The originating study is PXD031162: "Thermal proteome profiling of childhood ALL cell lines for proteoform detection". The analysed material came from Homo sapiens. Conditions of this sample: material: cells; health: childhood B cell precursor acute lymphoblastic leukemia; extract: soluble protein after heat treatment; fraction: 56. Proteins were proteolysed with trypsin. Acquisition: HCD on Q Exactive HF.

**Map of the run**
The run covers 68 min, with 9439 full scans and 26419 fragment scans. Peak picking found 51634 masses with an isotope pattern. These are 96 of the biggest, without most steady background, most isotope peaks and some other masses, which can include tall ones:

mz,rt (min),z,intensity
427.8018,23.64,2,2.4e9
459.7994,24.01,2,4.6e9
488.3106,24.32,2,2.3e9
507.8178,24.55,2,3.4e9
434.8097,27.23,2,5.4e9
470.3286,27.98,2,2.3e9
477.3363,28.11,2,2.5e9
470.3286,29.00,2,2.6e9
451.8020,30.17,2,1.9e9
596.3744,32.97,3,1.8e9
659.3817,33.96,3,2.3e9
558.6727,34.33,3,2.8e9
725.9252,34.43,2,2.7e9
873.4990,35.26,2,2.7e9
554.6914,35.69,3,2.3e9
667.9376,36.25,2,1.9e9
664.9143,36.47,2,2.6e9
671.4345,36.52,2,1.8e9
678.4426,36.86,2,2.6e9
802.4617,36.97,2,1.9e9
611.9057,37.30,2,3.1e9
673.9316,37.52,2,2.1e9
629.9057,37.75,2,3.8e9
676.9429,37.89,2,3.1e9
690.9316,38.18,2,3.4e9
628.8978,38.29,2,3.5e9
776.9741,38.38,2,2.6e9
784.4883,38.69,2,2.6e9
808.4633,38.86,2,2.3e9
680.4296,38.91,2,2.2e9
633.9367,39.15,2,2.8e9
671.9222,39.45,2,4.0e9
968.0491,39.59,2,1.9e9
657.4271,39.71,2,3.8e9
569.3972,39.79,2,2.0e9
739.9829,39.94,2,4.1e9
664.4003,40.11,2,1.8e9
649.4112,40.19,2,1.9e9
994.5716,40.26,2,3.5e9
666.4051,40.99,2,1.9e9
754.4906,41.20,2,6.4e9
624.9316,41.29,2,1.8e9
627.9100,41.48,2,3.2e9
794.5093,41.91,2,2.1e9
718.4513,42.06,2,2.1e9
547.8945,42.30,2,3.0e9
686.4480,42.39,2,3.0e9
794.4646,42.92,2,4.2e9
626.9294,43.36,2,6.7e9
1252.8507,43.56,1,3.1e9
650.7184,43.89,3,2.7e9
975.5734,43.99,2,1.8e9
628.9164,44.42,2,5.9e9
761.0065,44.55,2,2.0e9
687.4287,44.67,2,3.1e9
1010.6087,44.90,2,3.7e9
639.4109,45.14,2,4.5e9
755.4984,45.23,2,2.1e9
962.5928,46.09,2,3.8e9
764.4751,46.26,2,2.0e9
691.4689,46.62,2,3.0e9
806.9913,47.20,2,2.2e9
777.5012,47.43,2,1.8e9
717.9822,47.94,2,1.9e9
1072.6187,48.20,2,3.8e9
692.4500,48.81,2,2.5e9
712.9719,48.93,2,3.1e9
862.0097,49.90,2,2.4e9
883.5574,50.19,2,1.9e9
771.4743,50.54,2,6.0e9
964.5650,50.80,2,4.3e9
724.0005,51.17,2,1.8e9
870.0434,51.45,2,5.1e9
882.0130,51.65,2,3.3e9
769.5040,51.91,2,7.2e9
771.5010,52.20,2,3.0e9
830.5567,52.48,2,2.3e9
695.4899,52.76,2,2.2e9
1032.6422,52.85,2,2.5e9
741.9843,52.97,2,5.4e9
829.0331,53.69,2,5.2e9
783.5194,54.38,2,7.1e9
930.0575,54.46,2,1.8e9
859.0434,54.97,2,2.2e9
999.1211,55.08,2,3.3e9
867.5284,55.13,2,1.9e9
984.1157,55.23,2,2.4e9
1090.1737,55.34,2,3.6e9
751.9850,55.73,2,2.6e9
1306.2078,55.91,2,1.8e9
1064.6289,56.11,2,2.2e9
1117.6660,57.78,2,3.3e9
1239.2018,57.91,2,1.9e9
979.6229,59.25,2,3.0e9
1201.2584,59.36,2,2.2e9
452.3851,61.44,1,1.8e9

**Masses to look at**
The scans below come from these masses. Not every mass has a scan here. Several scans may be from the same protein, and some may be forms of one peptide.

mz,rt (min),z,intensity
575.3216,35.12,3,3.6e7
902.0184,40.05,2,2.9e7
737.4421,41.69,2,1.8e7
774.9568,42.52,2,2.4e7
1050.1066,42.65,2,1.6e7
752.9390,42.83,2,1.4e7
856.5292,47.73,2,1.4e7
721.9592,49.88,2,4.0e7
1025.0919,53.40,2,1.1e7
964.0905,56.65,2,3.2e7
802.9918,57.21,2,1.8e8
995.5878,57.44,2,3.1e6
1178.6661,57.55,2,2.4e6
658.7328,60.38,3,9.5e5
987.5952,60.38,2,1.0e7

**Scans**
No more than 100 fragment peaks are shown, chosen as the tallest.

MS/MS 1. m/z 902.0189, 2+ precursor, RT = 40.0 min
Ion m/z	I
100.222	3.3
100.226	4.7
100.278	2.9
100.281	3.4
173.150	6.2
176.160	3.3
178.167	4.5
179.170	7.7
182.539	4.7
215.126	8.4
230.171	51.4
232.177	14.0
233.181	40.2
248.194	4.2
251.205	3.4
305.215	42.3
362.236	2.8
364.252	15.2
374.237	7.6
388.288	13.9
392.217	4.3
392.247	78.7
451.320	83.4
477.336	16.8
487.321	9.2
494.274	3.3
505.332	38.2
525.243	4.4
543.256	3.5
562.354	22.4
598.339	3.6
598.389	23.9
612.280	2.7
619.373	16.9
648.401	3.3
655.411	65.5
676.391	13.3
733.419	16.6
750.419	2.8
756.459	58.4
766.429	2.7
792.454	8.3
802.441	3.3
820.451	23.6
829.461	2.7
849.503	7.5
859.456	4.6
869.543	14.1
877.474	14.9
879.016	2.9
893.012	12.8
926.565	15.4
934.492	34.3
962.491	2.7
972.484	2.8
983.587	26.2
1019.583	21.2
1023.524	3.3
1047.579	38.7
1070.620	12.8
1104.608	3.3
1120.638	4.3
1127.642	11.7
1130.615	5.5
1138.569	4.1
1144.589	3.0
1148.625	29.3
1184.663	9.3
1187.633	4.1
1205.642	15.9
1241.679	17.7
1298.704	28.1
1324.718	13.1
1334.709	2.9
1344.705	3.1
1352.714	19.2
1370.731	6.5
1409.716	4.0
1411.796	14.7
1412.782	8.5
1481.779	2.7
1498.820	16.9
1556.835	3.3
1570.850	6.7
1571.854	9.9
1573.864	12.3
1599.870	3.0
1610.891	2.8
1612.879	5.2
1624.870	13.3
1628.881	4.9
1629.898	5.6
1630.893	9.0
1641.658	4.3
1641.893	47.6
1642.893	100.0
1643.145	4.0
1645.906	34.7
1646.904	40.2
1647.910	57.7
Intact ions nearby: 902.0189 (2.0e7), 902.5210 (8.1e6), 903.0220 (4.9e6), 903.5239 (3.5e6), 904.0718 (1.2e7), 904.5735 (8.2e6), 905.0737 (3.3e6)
Proposed sequence: [+304.2071]-SLGGGGSGGLTGFK[+304.2071] (0.99)
From: Regulation of nuclear pre-mRNA domain-containing protein 2 (RPRD2, Q5VT52)
Labelled peaks:
| m/z | ion |
|---|---|
| 305.215 | tag ion |
| 364.252 | a1 |
| 392.247 | b1 |
| 451.320 | y1 |
| 477.336 | a2 |
| 487.321 | b2-H2O |
| 505.332 | b2 |
| 562.354 | b3 |
| 598.389 | y2 |
| 619.373 | b4 |
| 648.401 | a5 |
| 655.411 | y3 |
| 676.391 | b5 |
| 733.419 | b6 |
| 756.459 | y4 |
| 792.454 | a7 |
| 802.441 | b7-H2O |
| 820.451 | b7 |
| 859.456 | b8-H2O |
| 869.543 | y5 |
| 877.474 | b8 |
| 893.012 | prec-H2O^2 |
| 926.565 | y6 |
| 934.492 | b9 |
| 983.587 | y7 |
| 1019.583 | a10 |
| 1047.579 | b10 |
| 1070.620 | y8 |
| 1120.638 | a11 |
| 1127.642 | y9 |
| 1130.615 | b11-H2O |
| 1148.625 | b11 |
| 1184.663 | y10 |
| 1187.633 | b12-H2O |
| 1205.642 | b12 |
| 1241.679 | y11 |
| 1298.704 | y12 |
| 1324.718 | a13 |
| 1334.709 | b13-H2O |
| 1352.714 | b13 |
| 1411.796 | y13 |

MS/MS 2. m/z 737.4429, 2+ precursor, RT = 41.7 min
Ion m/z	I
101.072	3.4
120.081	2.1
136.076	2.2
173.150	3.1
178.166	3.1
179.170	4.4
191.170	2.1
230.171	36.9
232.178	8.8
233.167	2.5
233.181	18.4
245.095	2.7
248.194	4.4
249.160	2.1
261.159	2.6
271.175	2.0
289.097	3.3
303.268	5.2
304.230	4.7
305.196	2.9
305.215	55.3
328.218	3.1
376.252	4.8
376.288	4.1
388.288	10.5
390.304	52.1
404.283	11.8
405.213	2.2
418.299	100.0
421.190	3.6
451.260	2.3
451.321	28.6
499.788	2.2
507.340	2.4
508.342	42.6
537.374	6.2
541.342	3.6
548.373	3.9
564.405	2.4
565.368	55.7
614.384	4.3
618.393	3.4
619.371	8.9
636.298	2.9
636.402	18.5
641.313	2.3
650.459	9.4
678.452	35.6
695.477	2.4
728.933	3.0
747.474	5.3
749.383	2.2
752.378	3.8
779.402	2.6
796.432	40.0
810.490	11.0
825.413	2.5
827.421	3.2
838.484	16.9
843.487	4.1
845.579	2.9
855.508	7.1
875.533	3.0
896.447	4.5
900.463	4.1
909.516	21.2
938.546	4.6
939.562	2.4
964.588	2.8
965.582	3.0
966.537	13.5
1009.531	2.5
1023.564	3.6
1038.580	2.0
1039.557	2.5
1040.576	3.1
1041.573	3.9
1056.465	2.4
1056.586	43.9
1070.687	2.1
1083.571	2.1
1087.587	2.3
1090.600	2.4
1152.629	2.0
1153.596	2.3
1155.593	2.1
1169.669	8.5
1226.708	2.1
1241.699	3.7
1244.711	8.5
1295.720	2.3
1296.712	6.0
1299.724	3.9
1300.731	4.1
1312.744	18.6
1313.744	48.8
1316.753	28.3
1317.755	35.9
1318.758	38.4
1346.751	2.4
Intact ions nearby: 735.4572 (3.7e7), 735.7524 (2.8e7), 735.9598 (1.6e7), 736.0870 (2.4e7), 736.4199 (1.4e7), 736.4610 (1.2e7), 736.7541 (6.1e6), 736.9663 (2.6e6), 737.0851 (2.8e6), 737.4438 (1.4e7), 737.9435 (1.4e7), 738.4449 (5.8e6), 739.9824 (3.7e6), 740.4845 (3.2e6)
Proposed sequence: [+304.2071]-IFLC[+57.0215]QGK[+304.2071] (0.99)
From: Cell surface glycoprotein MUC18 (MCAM, P43121)
Labelled peaks:
| m/z | ion |
|---|---|
| 101.072 | Imm-Q |
| 120.081 | Imm-F |
| 233.167 | internal FL-CO |
| 261.159 | internal FL |
| 289.097 | internal C[+57.0215]Q |
| 305.215 | tag ion |
| 390.304 | a1 |
| 418.299 | b1 |
| 421.190 | internal FLC[+57.0215] |
| 451.321 | y1 |
| 508.342 | y2 |
| 537.374 | a2 |
| 565.368 | b2 |
| 618.393 | y3-H2O |
| 619.371 | y3-NH3 |
| 636.402 | y3 |
| 650.459 | a3 |
| 678.452 | b3 |
| 728.933 | prec-NH3^2 |
| 779.402 | y4-NH3 |
| 796.432 | y4 |
| 810.490 | a4 |
| 838.484 | b4 |
| 909.516 | y5 |
| 938.546 | a5 |
| 966.537 | b5 |
| 1023.564 | b6 |
| 1039.557 | y6-NH3 |
| 1056.586 | y6 |

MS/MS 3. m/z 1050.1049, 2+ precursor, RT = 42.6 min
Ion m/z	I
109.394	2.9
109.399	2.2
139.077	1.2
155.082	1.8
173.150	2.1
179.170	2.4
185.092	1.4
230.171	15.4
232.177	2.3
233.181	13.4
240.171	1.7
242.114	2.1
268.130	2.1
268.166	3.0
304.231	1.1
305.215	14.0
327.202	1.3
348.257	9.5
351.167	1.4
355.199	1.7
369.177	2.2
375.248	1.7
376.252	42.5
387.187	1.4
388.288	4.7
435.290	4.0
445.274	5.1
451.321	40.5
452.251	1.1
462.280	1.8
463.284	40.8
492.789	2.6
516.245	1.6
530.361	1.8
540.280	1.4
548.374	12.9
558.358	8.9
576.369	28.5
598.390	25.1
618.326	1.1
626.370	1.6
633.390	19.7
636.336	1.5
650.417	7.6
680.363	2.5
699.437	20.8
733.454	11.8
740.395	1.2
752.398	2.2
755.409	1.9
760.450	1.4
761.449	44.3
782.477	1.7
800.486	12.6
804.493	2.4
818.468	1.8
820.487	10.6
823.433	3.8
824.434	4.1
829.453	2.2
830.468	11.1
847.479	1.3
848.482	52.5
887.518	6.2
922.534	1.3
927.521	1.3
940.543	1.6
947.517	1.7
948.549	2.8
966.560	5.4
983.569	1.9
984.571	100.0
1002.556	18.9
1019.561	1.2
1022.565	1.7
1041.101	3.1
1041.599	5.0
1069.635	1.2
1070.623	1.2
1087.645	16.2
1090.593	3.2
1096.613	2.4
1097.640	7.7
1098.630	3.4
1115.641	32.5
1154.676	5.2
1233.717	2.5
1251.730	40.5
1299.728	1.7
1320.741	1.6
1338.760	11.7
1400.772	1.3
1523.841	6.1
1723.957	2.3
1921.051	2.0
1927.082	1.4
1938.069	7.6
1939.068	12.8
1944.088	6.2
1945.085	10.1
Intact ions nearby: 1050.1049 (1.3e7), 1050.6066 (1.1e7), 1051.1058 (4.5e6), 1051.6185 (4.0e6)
Proposed sequence: [+304.2071]-ASIGQSPGLPSTTFK[+304.2071] (0.99)
From: Regulation of nuclear pre-mRNA domain-containing protein 2 (RPRD2, Q5VT52)
Labelled peaks:
| m/z | ion |
|---|---|
| 155.082 | internal PG |
| 185.092 | internal SP |
| 242.114 | internal SPG |
| 268.166 | internal PGL |
| 305.215 | tag ion |
| 348.257 | a1 |
| 355.199 | internal SPGL |
| 376.252 | b1 |
| 387.187 | internal PSTT |
| 435.290 | a2 |
| 445.274 | b2-H2O |
| 451.321 | y1 |
| 452.251 | internal PGLPS |
| 463.284 | b2 |
| 548.374 | a3 |
| 558.358 | b3-H2O |
| 576.369 | b3 |
| 598.390 | y2 |
| 626.370 | y9^2 |
| 633.390 | b4 |
| 699.437 | y3 |
| 733.454 | a5 |
| 761.449 | b5 |
| 782.477 | y4-H2O |
| 800.486 | y4 |
| 820.487 | a6 |
| 830.468 | b6-H2O |
| 848.482 | b6 |
| 887.518 | y5 |
| 927.521 | b7-H2O |
| 966.560 | y6-H2O |
| 984.571 | y6 |
| 1002.556 | b8 |
| 1041.101 | prec-H2O^2 |
| 1041.599 | prec-NH3^2 |
| 1087.645 | a9 |
| 1115.641 | b9 |
| 1154.676 | y8 |
| 1233.717 | y9-H2O |
| 1251.730 | y9 |
| 1299.728 | b11 |
| 1320.741 | y10-H2O |
| 1338.760 | y10 |
| 1400.772 | b12 |
| 1523.841 | y12 |
| 1723.957 | y14 |

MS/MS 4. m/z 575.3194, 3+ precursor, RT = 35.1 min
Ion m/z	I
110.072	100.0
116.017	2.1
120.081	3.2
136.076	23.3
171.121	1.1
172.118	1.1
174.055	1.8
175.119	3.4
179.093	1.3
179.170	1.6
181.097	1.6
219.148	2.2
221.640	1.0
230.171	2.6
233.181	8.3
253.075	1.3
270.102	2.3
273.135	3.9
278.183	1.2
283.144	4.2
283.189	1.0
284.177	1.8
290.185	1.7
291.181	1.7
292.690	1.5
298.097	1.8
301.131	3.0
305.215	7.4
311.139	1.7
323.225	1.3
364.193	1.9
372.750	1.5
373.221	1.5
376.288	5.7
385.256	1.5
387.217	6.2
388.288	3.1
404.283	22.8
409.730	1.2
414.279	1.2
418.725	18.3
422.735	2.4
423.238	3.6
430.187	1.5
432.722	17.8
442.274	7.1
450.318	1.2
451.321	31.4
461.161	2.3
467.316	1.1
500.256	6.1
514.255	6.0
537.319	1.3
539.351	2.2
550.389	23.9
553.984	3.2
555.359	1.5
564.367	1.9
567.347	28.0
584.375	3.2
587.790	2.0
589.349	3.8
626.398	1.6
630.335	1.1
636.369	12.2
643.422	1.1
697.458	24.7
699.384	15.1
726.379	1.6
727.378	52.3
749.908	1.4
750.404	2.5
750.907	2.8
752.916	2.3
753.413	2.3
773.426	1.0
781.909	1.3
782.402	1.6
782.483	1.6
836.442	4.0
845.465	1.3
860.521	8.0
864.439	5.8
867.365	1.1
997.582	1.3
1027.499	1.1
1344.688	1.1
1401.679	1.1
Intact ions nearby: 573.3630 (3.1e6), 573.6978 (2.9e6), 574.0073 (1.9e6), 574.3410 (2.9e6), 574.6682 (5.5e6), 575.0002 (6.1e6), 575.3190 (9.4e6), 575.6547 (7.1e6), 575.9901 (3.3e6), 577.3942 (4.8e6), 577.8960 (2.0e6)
Proposed sequence: [+304.2071]-VYC[+57.0215]HYFVK[+304.2071] (0.90)
From: Large ribosomal subunit protein uL22m (MRPL22, Q9NWU5)
Labelled peaks:
| m/z | ion |
|---|---|
| 110.072 | Imm-H |
| 120.081 | Imm-F |
| 136.076 | Imm-Y |
| 270.102 | internal C[+57.0215]H-CO |
| 273.135 | internal HY-CO |
| 283.144 | internal YF-CO |
| 298.097 | internal C[+57.0215]H |
| 301.131 | internal HY |
| 305.215 | tag ion |
| 311.139 | internal YF |
| 376.288 | a1 |
| 404.283 | b1 |
| 432.722 | b4^2 |
| 451.321 | y1 |
| 461.161 | internal YC[+57.0215]H |
| 514.255 | b5^2 |
| 539.351 | a2 |
| 550.389 | y2 |
| 567.347 | b2 |
| 587.790 | b6^2 |
| 697.458 | y3 |
| 699.384 | a3 |
| 727.378 | b3 |
| 836.442 | a4 |
| 860.521 | y4 |
| 864.439 | b4 |
| 997.582 | y5 |
| 1027.499 | b5 |

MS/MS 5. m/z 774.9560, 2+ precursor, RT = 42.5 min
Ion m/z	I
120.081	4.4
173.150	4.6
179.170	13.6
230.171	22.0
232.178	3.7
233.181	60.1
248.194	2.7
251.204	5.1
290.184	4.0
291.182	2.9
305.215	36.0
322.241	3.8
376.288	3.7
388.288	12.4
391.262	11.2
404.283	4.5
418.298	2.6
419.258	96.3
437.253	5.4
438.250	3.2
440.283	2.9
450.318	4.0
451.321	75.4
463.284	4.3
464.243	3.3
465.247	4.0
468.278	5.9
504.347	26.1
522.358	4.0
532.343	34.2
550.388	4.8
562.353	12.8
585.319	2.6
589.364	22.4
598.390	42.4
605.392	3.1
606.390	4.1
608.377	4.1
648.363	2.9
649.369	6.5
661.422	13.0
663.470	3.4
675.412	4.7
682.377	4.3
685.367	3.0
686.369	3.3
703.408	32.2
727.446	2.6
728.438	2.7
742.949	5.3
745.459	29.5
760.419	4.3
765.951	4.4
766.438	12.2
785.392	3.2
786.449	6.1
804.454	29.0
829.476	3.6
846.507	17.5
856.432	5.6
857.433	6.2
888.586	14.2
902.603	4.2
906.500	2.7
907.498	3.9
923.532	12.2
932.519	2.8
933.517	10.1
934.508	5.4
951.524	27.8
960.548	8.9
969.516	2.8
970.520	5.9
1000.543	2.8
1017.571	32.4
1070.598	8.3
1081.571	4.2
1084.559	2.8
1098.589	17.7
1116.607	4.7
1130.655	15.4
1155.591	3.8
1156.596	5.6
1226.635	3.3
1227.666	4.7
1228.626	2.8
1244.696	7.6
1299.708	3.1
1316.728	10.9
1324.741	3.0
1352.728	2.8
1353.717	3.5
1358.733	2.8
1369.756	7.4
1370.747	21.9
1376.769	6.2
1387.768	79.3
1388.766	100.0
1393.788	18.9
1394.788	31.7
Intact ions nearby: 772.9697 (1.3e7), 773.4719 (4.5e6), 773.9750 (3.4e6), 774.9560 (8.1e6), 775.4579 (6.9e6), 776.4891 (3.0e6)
Proposed sequence: [+304.2071]-NIGNTFFK[+304.2071] (0.99)
From: Peptidyl-prolyl cis-trans isomerase D (PPID, Q08752)
Labelled peaks:
| m/z | ion |
|---|---|
| 120.081 | Imm-F |
| 305.215 | tag ion |
| 391.262 | a1 |
| 419.258 | b1 |
| 451.321 | y1 |
| 504.347 | a2 |
| 532.343 | b2 |
| 589.364 | b3 |
| 598.390 | y2 |
| 675.412 | a4 |
| 703.408 | b4 |
| 727.446 | y3-H2O |
| 728.438 | y3-NH3 |
| 745.459 | y3 |
| 765.951 | prec-H2O^2 |
| 766.438 | prec-NH3^2 |
| 786.449 | b5-H2O |
| 804.454 | b5 |
| 829.476 | y4-NH3 |
| 846.507 | y4 |
| 923.532 | a6 |
| 933.517 | b6-H2O |
| 951.524 | b6 |
| 960.548 | y5 |
| 1000.543 | y6-NH3 |
| 1017.571 | y6 |
| 1070.598 | a7 |
| 1081.571 | b7-NH3 |
| 1098.589 | b7 |
| 1130.655 | y7 |

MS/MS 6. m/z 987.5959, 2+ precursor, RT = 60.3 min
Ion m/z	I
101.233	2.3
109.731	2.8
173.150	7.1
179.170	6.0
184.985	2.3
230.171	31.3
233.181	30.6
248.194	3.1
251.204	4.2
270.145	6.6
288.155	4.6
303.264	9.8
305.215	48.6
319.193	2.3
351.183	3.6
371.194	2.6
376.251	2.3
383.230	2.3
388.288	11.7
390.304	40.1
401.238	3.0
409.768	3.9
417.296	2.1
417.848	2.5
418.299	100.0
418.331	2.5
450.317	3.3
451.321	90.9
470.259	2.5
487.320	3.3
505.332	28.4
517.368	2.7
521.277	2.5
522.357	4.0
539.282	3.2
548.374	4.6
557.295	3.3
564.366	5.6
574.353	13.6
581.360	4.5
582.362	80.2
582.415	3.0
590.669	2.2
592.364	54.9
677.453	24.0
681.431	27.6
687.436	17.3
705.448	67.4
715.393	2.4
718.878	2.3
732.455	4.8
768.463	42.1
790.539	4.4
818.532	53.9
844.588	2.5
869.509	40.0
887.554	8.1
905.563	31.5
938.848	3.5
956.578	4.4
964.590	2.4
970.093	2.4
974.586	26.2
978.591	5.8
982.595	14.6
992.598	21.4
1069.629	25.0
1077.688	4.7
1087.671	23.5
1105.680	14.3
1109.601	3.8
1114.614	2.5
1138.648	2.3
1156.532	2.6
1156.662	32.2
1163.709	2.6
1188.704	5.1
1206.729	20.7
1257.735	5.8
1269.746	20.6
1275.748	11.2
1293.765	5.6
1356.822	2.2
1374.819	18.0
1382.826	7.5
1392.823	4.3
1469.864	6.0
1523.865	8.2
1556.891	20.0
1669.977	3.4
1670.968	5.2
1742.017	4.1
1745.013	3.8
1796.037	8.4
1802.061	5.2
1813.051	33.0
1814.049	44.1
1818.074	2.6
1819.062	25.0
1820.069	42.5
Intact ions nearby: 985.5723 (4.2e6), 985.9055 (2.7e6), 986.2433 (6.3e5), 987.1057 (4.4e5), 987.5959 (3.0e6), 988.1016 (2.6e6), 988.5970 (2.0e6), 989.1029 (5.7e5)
Proposed sequence: [+304.2071]-ISSILSSLTSVMK[+304.2071] (0.99)
From: Regulation of nuclear pre-mRNA domain-containing protein 2 (RPRD2, Q5VT52)
Labelled peaks:
| m/z | ion |
|---|---|
| 270.145 | internal SSI-H2O |
| 288.155 | internal SSI |
| 305.215 | tag ion |
| 390.304 | a1 |
| 401.238 | internal SSIL |
| 418.299 | b1 |
| 451.321 | y1 |
| 487.320 | b2-H2O |
| 505.332 | b2 |
| 564.366 | a3 |
| 574.353 | b3-H2O |
| 582.362 | y2 |
| 592.364 | b3 |
| 677.453 | a4 |
| 681.431 | y3 |
| 687.436 | b4-H2O |
| 705.448 | b4 |
| 768.463 | y4 |
| 790.539 | a5 |
| 818.532 | b5 |
| 869.509 | y5 |
| 887.554 | b6-H2O |
| 905.563 | b6 |
| 964.590 | y6-H2O |
| 974.586 | b7-H2O |
| 978.591 | prec-H2O^2 |
| 982.595 | y6 |
| 992.598 | b7 |
| 1069.629 | y7 |
| 1077.688 | a8 |
| 1087.671 | b8-H2O |
| 1105.680 | b8 |
| 1138.648 | y8-H2O |
| 1156.662 | y8 |
| 1206.729 | b9 |
| 1269.746 | y9 |
| 1275.748 | b10-H2O |
| 1293.765 | b10 |
| 1374.819 | b11-H2O |
| 1382.826 | y10 |
| 1392.823 | b11 |
| 1469.864 | y11 |
| 1523.865 | b12 |
| 1556.891 | y12 |

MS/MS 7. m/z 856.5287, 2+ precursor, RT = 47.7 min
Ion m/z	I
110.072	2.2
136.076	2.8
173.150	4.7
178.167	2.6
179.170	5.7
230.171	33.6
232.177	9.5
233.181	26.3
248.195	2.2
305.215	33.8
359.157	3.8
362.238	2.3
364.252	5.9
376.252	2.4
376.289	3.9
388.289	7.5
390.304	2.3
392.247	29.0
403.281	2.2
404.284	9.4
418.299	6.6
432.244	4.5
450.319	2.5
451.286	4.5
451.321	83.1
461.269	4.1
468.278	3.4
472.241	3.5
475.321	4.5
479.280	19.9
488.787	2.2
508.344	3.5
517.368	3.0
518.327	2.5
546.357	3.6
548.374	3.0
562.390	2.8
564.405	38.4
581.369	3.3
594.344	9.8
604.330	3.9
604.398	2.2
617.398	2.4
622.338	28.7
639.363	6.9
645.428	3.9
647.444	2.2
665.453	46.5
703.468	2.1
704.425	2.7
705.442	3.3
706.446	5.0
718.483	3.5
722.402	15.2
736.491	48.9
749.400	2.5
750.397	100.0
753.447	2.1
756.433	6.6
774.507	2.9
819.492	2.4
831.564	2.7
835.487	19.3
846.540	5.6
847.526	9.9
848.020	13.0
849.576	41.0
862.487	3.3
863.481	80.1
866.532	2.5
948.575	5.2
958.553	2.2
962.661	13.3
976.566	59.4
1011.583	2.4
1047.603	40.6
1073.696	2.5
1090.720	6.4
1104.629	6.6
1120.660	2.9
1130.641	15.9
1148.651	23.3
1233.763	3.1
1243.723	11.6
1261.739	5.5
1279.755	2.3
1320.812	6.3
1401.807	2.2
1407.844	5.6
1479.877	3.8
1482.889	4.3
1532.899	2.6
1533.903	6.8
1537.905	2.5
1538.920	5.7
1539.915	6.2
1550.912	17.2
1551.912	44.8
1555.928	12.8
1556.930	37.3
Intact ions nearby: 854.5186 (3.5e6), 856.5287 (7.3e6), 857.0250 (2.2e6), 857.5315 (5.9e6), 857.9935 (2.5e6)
Proposed sequence: [+304.2071]-SSE[+14.0157]QILATLK[+304.2071] (0.90)
From: Pre-mRNA-processing factor 19 (PRPF19, Q9UMS4)
Labelled peaks:
| m/z | ion |
|---|---|
| 305.215 | tag ion |
| 359.157 | internal SE[+14.0157]Q |
| 364.252 | a1 |
| 392.247 | b1 |
| 451.286 | a2 |
| 451.321 | y1 |
| 461.269 | b2-H2O |
| 472.241 | internal SE[+14.0157]QI |
| 479.280 | b2 |
| 564.405 | y2 |
| 594.344 | a3 |
| 604.330 | b3-H2O |
| 617.398 | y8^2 |
| 622.338 | b3 |
| 647.444 | y3-H2O |
| 665.453 | y3 |
| 718.483 | y4-H2O |
| 722.402 | a4 |
| 736.491 | y4 |
| 750.397 | b4 |
| 831.564 | y5-H2O |
| 835.487 | a5 |
| 847.526 | prec-H2O^2 |
| 848.020 | prec-NH3^2 |
| 849.576 | y5 |
| 863.481 | b5 |
| 948.575 | a6 |
| 958.553 | b6-H2O |
| 962.661 | y6 |
| 976.566 | b6 |
| 1047.603 | b7 |
| 1073.696 | y7-NH3 |
| 1090.720 | y7 |
| 1120.660 | a8 |
| 1130.641 | b8-H2O |
| 1148.651 | b8 |
| 1243.723 | b9-H2O |
| 1261.739 | b9 |
| 1320.812 | y9 |

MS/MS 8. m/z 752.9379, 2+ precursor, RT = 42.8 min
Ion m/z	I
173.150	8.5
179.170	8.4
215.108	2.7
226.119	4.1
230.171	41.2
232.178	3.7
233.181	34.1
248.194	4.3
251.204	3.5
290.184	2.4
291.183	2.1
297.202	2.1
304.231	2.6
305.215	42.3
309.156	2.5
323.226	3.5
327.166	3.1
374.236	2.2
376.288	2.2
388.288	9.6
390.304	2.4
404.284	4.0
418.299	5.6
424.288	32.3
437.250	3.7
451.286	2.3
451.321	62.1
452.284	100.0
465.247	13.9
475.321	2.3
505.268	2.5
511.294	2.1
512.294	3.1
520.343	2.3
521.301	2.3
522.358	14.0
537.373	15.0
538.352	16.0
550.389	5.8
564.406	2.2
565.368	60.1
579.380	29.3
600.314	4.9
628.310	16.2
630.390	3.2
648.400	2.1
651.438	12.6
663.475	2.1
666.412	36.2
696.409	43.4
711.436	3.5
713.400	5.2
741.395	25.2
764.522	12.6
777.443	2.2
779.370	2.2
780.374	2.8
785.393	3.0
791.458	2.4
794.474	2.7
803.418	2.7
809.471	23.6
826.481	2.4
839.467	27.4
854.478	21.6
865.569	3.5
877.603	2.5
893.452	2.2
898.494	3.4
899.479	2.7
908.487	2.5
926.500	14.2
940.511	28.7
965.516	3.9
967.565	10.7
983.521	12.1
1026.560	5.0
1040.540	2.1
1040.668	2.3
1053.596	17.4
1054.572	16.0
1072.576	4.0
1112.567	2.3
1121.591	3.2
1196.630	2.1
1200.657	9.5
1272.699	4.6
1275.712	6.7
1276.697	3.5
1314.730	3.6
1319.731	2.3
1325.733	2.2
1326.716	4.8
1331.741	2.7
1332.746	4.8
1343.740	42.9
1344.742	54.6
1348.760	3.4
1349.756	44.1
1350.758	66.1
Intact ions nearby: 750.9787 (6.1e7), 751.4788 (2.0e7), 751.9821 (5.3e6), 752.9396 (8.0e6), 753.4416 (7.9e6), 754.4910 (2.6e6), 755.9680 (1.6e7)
Proposed sequence: [+304.2071]-FIME[+14.0157]SGAK[+304.2071] (0.90)
From: Small ribosomal subunit protein uS3 (RPS3, P23396)
Labelled peaks:
| m/z | ion |
|---|---|
| 305.215 | tag ion |
| 424.288 | a1 |
| 451.321 | y1 |
| 452.284 | b1 |
| 522.358 | y2 |
| 537.373 | a2 |
| 565.368 | b2 |
| 579.380 | y3 |
| 648.400 | y4-H2O |
| 666.412 | y4 |
| 696.409 | b3 |
| 791.458 | y5-H2O |
| 809.471 | y5 |
| 839.467 | b4 |
| 908.487 | b5-H2O |
| 926.500 | b5 |
| 940.511 | y6 |
| 965.516 | b6-H2O |
| 983.521 | b6 |
| 1053.596 | y7 |

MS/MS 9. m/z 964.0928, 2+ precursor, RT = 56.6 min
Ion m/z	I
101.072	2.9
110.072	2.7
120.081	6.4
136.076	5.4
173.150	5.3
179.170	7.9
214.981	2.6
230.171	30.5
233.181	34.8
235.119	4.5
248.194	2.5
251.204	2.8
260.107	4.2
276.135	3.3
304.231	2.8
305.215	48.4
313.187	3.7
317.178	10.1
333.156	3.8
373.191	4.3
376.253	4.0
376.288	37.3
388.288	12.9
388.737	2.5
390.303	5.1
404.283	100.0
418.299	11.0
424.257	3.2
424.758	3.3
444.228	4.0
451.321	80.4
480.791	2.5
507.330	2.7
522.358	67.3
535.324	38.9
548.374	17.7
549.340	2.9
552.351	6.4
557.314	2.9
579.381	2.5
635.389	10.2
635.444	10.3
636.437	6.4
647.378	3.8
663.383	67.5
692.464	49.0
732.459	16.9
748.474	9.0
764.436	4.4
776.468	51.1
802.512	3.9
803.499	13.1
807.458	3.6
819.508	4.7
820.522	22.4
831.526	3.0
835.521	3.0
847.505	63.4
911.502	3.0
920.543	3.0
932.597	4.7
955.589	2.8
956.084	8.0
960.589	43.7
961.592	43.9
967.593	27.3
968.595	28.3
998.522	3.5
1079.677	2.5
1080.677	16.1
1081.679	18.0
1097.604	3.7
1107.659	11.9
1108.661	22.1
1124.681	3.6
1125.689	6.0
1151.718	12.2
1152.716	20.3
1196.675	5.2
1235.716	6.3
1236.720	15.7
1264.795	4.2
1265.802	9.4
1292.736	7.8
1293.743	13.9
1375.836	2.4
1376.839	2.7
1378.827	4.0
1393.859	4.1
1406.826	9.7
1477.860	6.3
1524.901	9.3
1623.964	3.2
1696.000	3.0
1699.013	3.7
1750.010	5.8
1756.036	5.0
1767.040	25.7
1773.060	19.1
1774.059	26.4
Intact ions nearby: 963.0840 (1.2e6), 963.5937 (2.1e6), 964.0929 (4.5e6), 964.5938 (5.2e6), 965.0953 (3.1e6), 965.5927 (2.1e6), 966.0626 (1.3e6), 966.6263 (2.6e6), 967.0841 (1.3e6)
Proposed sequence: [+304.2071]-VMQLALFQGIAK[+304.2071] (0.99)
From: Peptidylprolyl isomerase domain and WD repeat-containing protein 1 (PPWD1, Q96BP3)
Labelled peaks:
| m/z | ion |
|---|---|
| 101.072 | Imm-Q |
| 120.081 | Imm-F |
| 260.107 | internal MQ |
| 276.135 | internal FQ |
| 305.215 | tag ion |
| 313.187 | internal QLA |
| 333.156 | internal FQG |
| 373.191 | internal MQL |
| 376.288 | a1 |
| 404.283 | b1 |
| 444.228 | internal MQLA |
| 451.321 | y1 |
| 507.330 | a2 |
| 522.358 | y2 |
| 535.324 | b2 |
| 635.389 | a3 |
| 635.444 | y3 |
| 663.383 | b3 |
| 692.464 | y4 |
| 748.474 | a4 |
| 776.468 | b4 |
| 803.499 | y5-NH3 |
| 819.508 | a5 |
| 820.522 | y5 |
| 847.505 | b5 |
| 932.597 | a6 |
| 960.589 | b6 |
| 961.592 | b6 iso1 |
| 967.593 | y6 |
| 968.595 | y6 iso1 |
| 1080.677 | y7 |
| 1081.679 | y7 iso1 |
| 1107.659 | b7 |
| 1151.718 | y8 |
| 1235.716 | b8 |
| 1264.795 | y9 |
| 1292.736 | b9 |
| 1375.836 | y10-NH3 |
| 1376.839 | y10-NH3 iso1 |

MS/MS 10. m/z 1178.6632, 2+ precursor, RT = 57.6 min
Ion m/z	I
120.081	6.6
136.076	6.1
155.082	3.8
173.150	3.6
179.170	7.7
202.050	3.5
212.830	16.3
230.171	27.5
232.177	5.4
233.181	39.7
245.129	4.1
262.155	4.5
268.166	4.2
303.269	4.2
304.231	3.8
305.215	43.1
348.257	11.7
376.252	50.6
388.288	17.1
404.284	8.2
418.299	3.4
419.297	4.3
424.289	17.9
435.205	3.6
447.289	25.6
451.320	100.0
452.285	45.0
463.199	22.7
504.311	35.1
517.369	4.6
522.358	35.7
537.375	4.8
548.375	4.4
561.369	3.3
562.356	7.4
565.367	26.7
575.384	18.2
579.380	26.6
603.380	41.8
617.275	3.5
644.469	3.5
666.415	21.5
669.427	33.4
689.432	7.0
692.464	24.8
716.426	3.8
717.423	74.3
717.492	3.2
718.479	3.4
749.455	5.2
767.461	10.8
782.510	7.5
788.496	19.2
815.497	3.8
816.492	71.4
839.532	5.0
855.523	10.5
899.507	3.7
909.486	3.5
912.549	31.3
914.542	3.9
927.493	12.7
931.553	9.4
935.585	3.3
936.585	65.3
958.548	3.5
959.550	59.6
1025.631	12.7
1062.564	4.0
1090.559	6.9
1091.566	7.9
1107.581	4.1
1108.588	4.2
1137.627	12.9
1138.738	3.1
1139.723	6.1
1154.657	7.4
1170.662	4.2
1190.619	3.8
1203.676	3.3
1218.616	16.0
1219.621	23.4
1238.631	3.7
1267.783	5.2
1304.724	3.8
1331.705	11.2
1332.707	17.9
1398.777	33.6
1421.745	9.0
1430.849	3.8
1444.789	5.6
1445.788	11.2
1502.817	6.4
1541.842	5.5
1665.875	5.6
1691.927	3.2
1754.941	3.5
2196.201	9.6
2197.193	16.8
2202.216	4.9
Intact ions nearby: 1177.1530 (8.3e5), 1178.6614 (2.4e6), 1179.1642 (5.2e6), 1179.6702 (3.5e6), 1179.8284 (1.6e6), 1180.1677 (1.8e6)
Proposed sequence: [+304.2071]-FLTTC[+57.0215]YQLLGYLQK[+304.2071] (0.99)
From: Unhealthy ribosome biogenesis protein 2 homolog (URB2, Q14146)
Labelled peaks:
| m/z | ion |
|---|---|
| 120.081 | Imm-F |
| 136.076 | Imm-Y |
| 305.215 | tag ion |
| 424.289 | a1 |
| 451.320 | y1 |
| 452.285 | b1 |
| 537.375 | a2 |
| 561.369 | y2-H2O |
| 562.356 | y2-NH3 |
| 565.367 | b2 |
| 579.380 | y2 |
| 666.415 | b3 |
| 692.464 | y3 |
| 749.455 | b4-H2O |
| 767.461 | b4 |
| 855.523 | y4 |
| 909.486 | b5-H2O |
| 912.549 | y5 |
| 927.493 | b5 |
| 1025.631 | y6 |
| 1062.564 | a6 |
| 1090.559 | b6 |
| 1091.566 | b6 iso1 |
| 1190.619 | a7 |
| 1218.616 | b7 |
| 1219.621 | b7 iso1 |
| 1331.705 | b8 |
| 1332.707 | b8 iso1 |
| 1444.789 | b9 |

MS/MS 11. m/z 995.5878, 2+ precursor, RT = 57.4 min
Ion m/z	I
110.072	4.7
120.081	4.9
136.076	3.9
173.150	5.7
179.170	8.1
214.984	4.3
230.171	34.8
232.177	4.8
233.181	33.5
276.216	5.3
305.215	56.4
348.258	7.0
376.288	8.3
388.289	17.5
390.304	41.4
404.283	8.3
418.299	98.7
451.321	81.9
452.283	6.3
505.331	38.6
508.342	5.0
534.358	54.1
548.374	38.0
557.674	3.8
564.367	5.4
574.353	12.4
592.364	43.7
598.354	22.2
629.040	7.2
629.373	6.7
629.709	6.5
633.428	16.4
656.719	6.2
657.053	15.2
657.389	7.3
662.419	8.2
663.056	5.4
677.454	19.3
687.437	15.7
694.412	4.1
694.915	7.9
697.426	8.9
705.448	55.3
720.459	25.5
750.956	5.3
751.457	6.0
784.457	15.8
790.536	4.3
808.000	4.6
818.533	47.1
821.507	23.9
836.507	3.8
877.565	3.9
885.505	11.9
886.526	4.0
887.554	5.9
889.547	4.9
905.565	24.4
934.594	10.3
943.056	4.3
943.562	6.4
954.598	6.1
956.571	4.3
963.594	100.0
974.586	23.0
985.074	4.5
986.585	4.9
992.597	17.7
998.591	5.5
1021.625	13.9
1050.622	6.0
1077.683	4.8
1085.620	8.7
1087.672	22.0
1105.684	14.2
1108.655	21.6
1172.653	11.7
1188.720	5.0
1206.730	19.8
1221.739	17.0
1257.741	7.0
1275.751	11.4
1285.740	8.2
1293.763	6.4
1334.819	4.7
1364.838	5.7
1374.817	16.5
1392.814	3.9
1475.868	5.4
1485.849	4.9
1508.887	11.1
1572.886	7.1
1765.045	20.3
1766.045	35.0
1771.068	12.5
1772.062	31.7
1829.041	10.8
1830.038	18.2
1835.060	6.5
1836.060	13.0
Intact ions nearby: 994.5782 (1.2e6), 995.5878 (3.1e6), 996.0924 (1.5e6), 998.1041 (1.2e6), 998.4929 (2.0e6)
Against scan 6, the neutral mass is about 15.98 Da heavier. Shared peaks include scan 6's b4, b5, b6, b7, b8, b9, b10 and y1. Moved by the same mass: scan 6's y2 to 598.354, y3 to 697.426, y4 to 784.457, y5 to 885.505, y6 to 998.591.
Proposed sequence: [+304.2071]-ISSILSSLTSVM[+15.9949]K[+304.2071] (0.90)
From: Regulation of nuclear pre-mRNA domain-containing protein 2 (RPRD2, Q5VT52)
Labelled peaks:
| m/z | ion |
|---|---|
| 305.215 | tag ion |
| 390.304 | a1 |
| 418.299 | b1 |
| 451.321 | y1 |
| 505.331 | b2 |
| 534.358 | y2-CH4SO |
| 564.367 | a3 |
| 574.353 | b3-H2O |
| 592.364 | b3 |
| 598.354 | y2 |
| 633.428 | y3-CH4SO |
| 677.454 | a4 |
| 687.437 | b4-H2O |
| 697.426 | y3 |
| 705.448 | b4 |
| 720.459 | y4-CH4SO |
| 784.457 | y4 |
| 790.536 | a5 |
| 818.533 | b5 |
| 821.507 | y5-CH4SO |
| 877.565 | a6 |
| 885.505 | y5 |
| 887.554 | b6-H2O |
| 905.565 | b6 |
| 934.594 | y6-CH4SO |
| 963.594 | prec-CH4SO^2 |
| 974.586 | b7-H2O |
| 986.585 | prec-H2O^2 |
| 992.597 | b7 |
| 998.591 | y6 |
| 1021.625 | y7-CH4SO |
| 1077.683 | a8 |
| 1085.620 | y7 |
| 1087.672 | b8-H2O |
| 1105.684 | b8 |
| 1108.655 | y8-CH4SO |
| 1172.653 | y8 |
| 1188.720 | b9-H2O |
| 1206.730 | b9 |
| 1221.739 | y9-CH4SO |
| 1275.751 | b10-H2O |
| 1285.740 | y9 |
| 1293.763 | b10 |
| 1334.819 | y10-CH4SO |
| 1374.817 | b11-H2O |
| 1475.868 | b12-CH4SO |
| 1485.849 | y11 |
| 1508.887 | y12-CH4SO |
| 1572.886 | y12 |

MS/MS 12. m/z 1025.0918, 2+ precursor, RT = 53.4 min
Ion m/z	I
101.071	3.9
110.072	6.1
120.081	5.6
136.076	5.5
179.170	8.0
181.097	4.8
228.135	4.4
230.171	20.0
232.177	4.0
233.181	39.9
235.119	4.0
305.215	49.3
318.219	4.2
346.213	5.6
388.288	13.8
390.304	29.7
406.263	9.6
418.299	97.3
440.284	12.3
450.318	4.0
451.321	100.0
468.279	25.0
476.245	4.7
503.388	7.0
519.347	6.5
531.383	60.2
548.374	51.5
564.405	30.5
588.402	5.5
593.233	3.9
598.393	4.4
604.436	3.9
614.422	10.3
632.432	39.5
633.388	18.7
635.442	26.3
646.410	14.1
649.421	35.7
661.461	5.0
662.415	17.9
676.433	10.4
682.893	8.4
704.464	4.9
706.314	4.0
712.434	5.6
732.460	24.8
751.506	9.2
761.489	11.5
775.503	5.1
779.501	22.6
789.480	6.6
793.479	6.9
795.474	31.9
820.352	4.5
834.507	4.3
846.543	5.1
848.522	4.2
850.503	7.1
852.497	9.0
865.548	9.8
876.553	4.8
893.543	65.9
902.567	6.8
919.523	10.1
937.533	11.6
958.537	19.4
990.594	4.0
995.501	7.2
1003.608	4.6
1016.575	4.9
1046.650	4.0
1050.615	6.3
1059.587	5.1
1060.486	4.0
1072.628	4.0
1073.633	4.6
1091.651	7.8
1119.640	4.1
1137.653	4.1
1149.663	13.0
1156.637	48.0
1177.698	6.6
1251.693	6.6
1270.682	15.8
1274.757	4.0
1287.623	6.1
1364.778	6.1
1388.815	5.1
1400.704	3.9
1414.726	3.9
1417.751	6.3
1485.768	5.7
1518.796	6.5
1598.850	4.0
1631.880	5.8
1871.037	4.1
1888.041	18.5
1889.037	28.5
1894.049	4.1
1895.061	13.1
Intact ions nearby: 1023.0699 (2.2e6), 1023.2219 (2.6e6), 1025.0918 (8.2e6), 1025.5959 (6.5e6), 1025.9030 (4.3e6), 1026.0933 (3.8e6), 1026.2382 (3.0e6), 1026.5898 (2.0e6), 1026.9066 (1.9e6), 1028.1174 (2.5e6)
Proposed sequence: [+304.2071]-LLTFNPTYC[+57.0215]ALK[+304.2071] (0.99)
From: Ubiquitin conjugation factor E4 A (UBE4A, Q14139)
Labelled peaks:
| m/z | ion |
|---|---|
| 120.081 | Imm-F |
| 136.076 | Imm-Y |
| 305.215 | tag ion |
| 390.304 | a1 |
| 418.299 | b1 |
| 451.321 | y1 |
| 503.388 | a2 |
| 531.383 | b2 |
| 564.405 | y2 |
| 604.436 | a3 |
| 614.422 | b3-H2O |
| 632.432 | b3 |
| 635.442 | y3 |
| 751.506 | a4 |
| 761.489 | b4-H2O |
| 779.501 | b4 |
| 795.474 | y4 |
| 865.548 | a5 |
| 893.543 | b5 |
| 958.537 | y5 |
| 990.594 | b6 |
| 1016.575 | prec-NH3^2 |
| 1059.587 | y6 |
| 1073.633 | b7-H2O |
| 1091.651 | b7 |
| 1156.637 | y7 |
| 1270.682 | y8 |
| 1414.726 | b9 |
| 1417.751 | y9 |
| 1485.768 | b10 |
| 1518.796 | y10 |
| 1598.850 | b11 |
| 1631.880 | y11 |

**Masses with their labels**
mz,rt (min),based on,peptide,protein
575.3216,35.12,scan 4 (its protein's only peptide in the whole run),[+304.2071]-VYC[+57.0215]HYFVK[+304.2071],MRPL22 (rests on one peptide)
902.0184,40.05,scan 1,[+304.2071]-SLGGGGSGGLTGFK[+304.2071],RPRD2
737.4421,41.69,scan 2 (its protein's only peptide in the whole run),[+304.2071]-IFLC[+57.0215]QGK[+304.2071],MCAM (rests on one peptide)
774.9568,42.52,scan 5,[+304.2071]-NIGNTFFK[+304.2071],PPID
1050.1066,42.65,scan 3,[+304.2071]-ASIGQSPGLPSTTFK[+304.2071],RPRD2
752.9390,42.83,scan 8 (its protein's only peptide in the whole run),[+304.2071]-FIME[+14.0157]SGAK[+304.2071],RPS3 (rests on one peptide)
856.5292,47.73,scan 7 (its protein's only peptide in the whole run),[+304.2071]-SSE[+14.0157]QILATLK[+304.2071],PRPF19 (rests on one peptide)
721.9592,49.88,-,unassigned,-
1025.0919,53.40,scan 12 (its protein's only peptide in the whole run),[+304.2071]-LLTFNPTYC[+57.0215]ALK[+304.2071],UBE4A (rests on one peptide)
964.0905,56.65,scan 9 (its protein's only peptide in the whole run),[+304.2071]-VMQLALFQGIAK[+304.2071],PPWD1 (rests on one peptide)
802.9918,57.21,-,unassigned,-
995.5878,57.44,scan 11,[+304.2071]-ISSILSSLTSVM[+15.9949]K[+304.2071],RPRD2
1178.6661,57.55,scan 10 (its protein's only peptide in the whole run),[+304.2071]-FLTTC[+57.0215]YQLLGYLQK[+304.2071],URB2 (rests on one peptide)
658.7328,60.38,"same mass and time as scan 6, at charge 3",[+304.2071]-ISSILSSLTSVMK[+304.2071],RPRD2
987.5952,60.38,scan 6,[+304.2071]-ISSILSSLTSVMK[+304.2071],RPRD2

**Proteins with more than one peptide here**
- Scans 1, 3, 6 and 11: 3 peptides of Regulation of nuclear pre-mRNA domain-containing protein 2 (RPRD2, Q5VT52). These scans cover residues 456-468, 609-623 and 1150-1163 of its 1461 residues.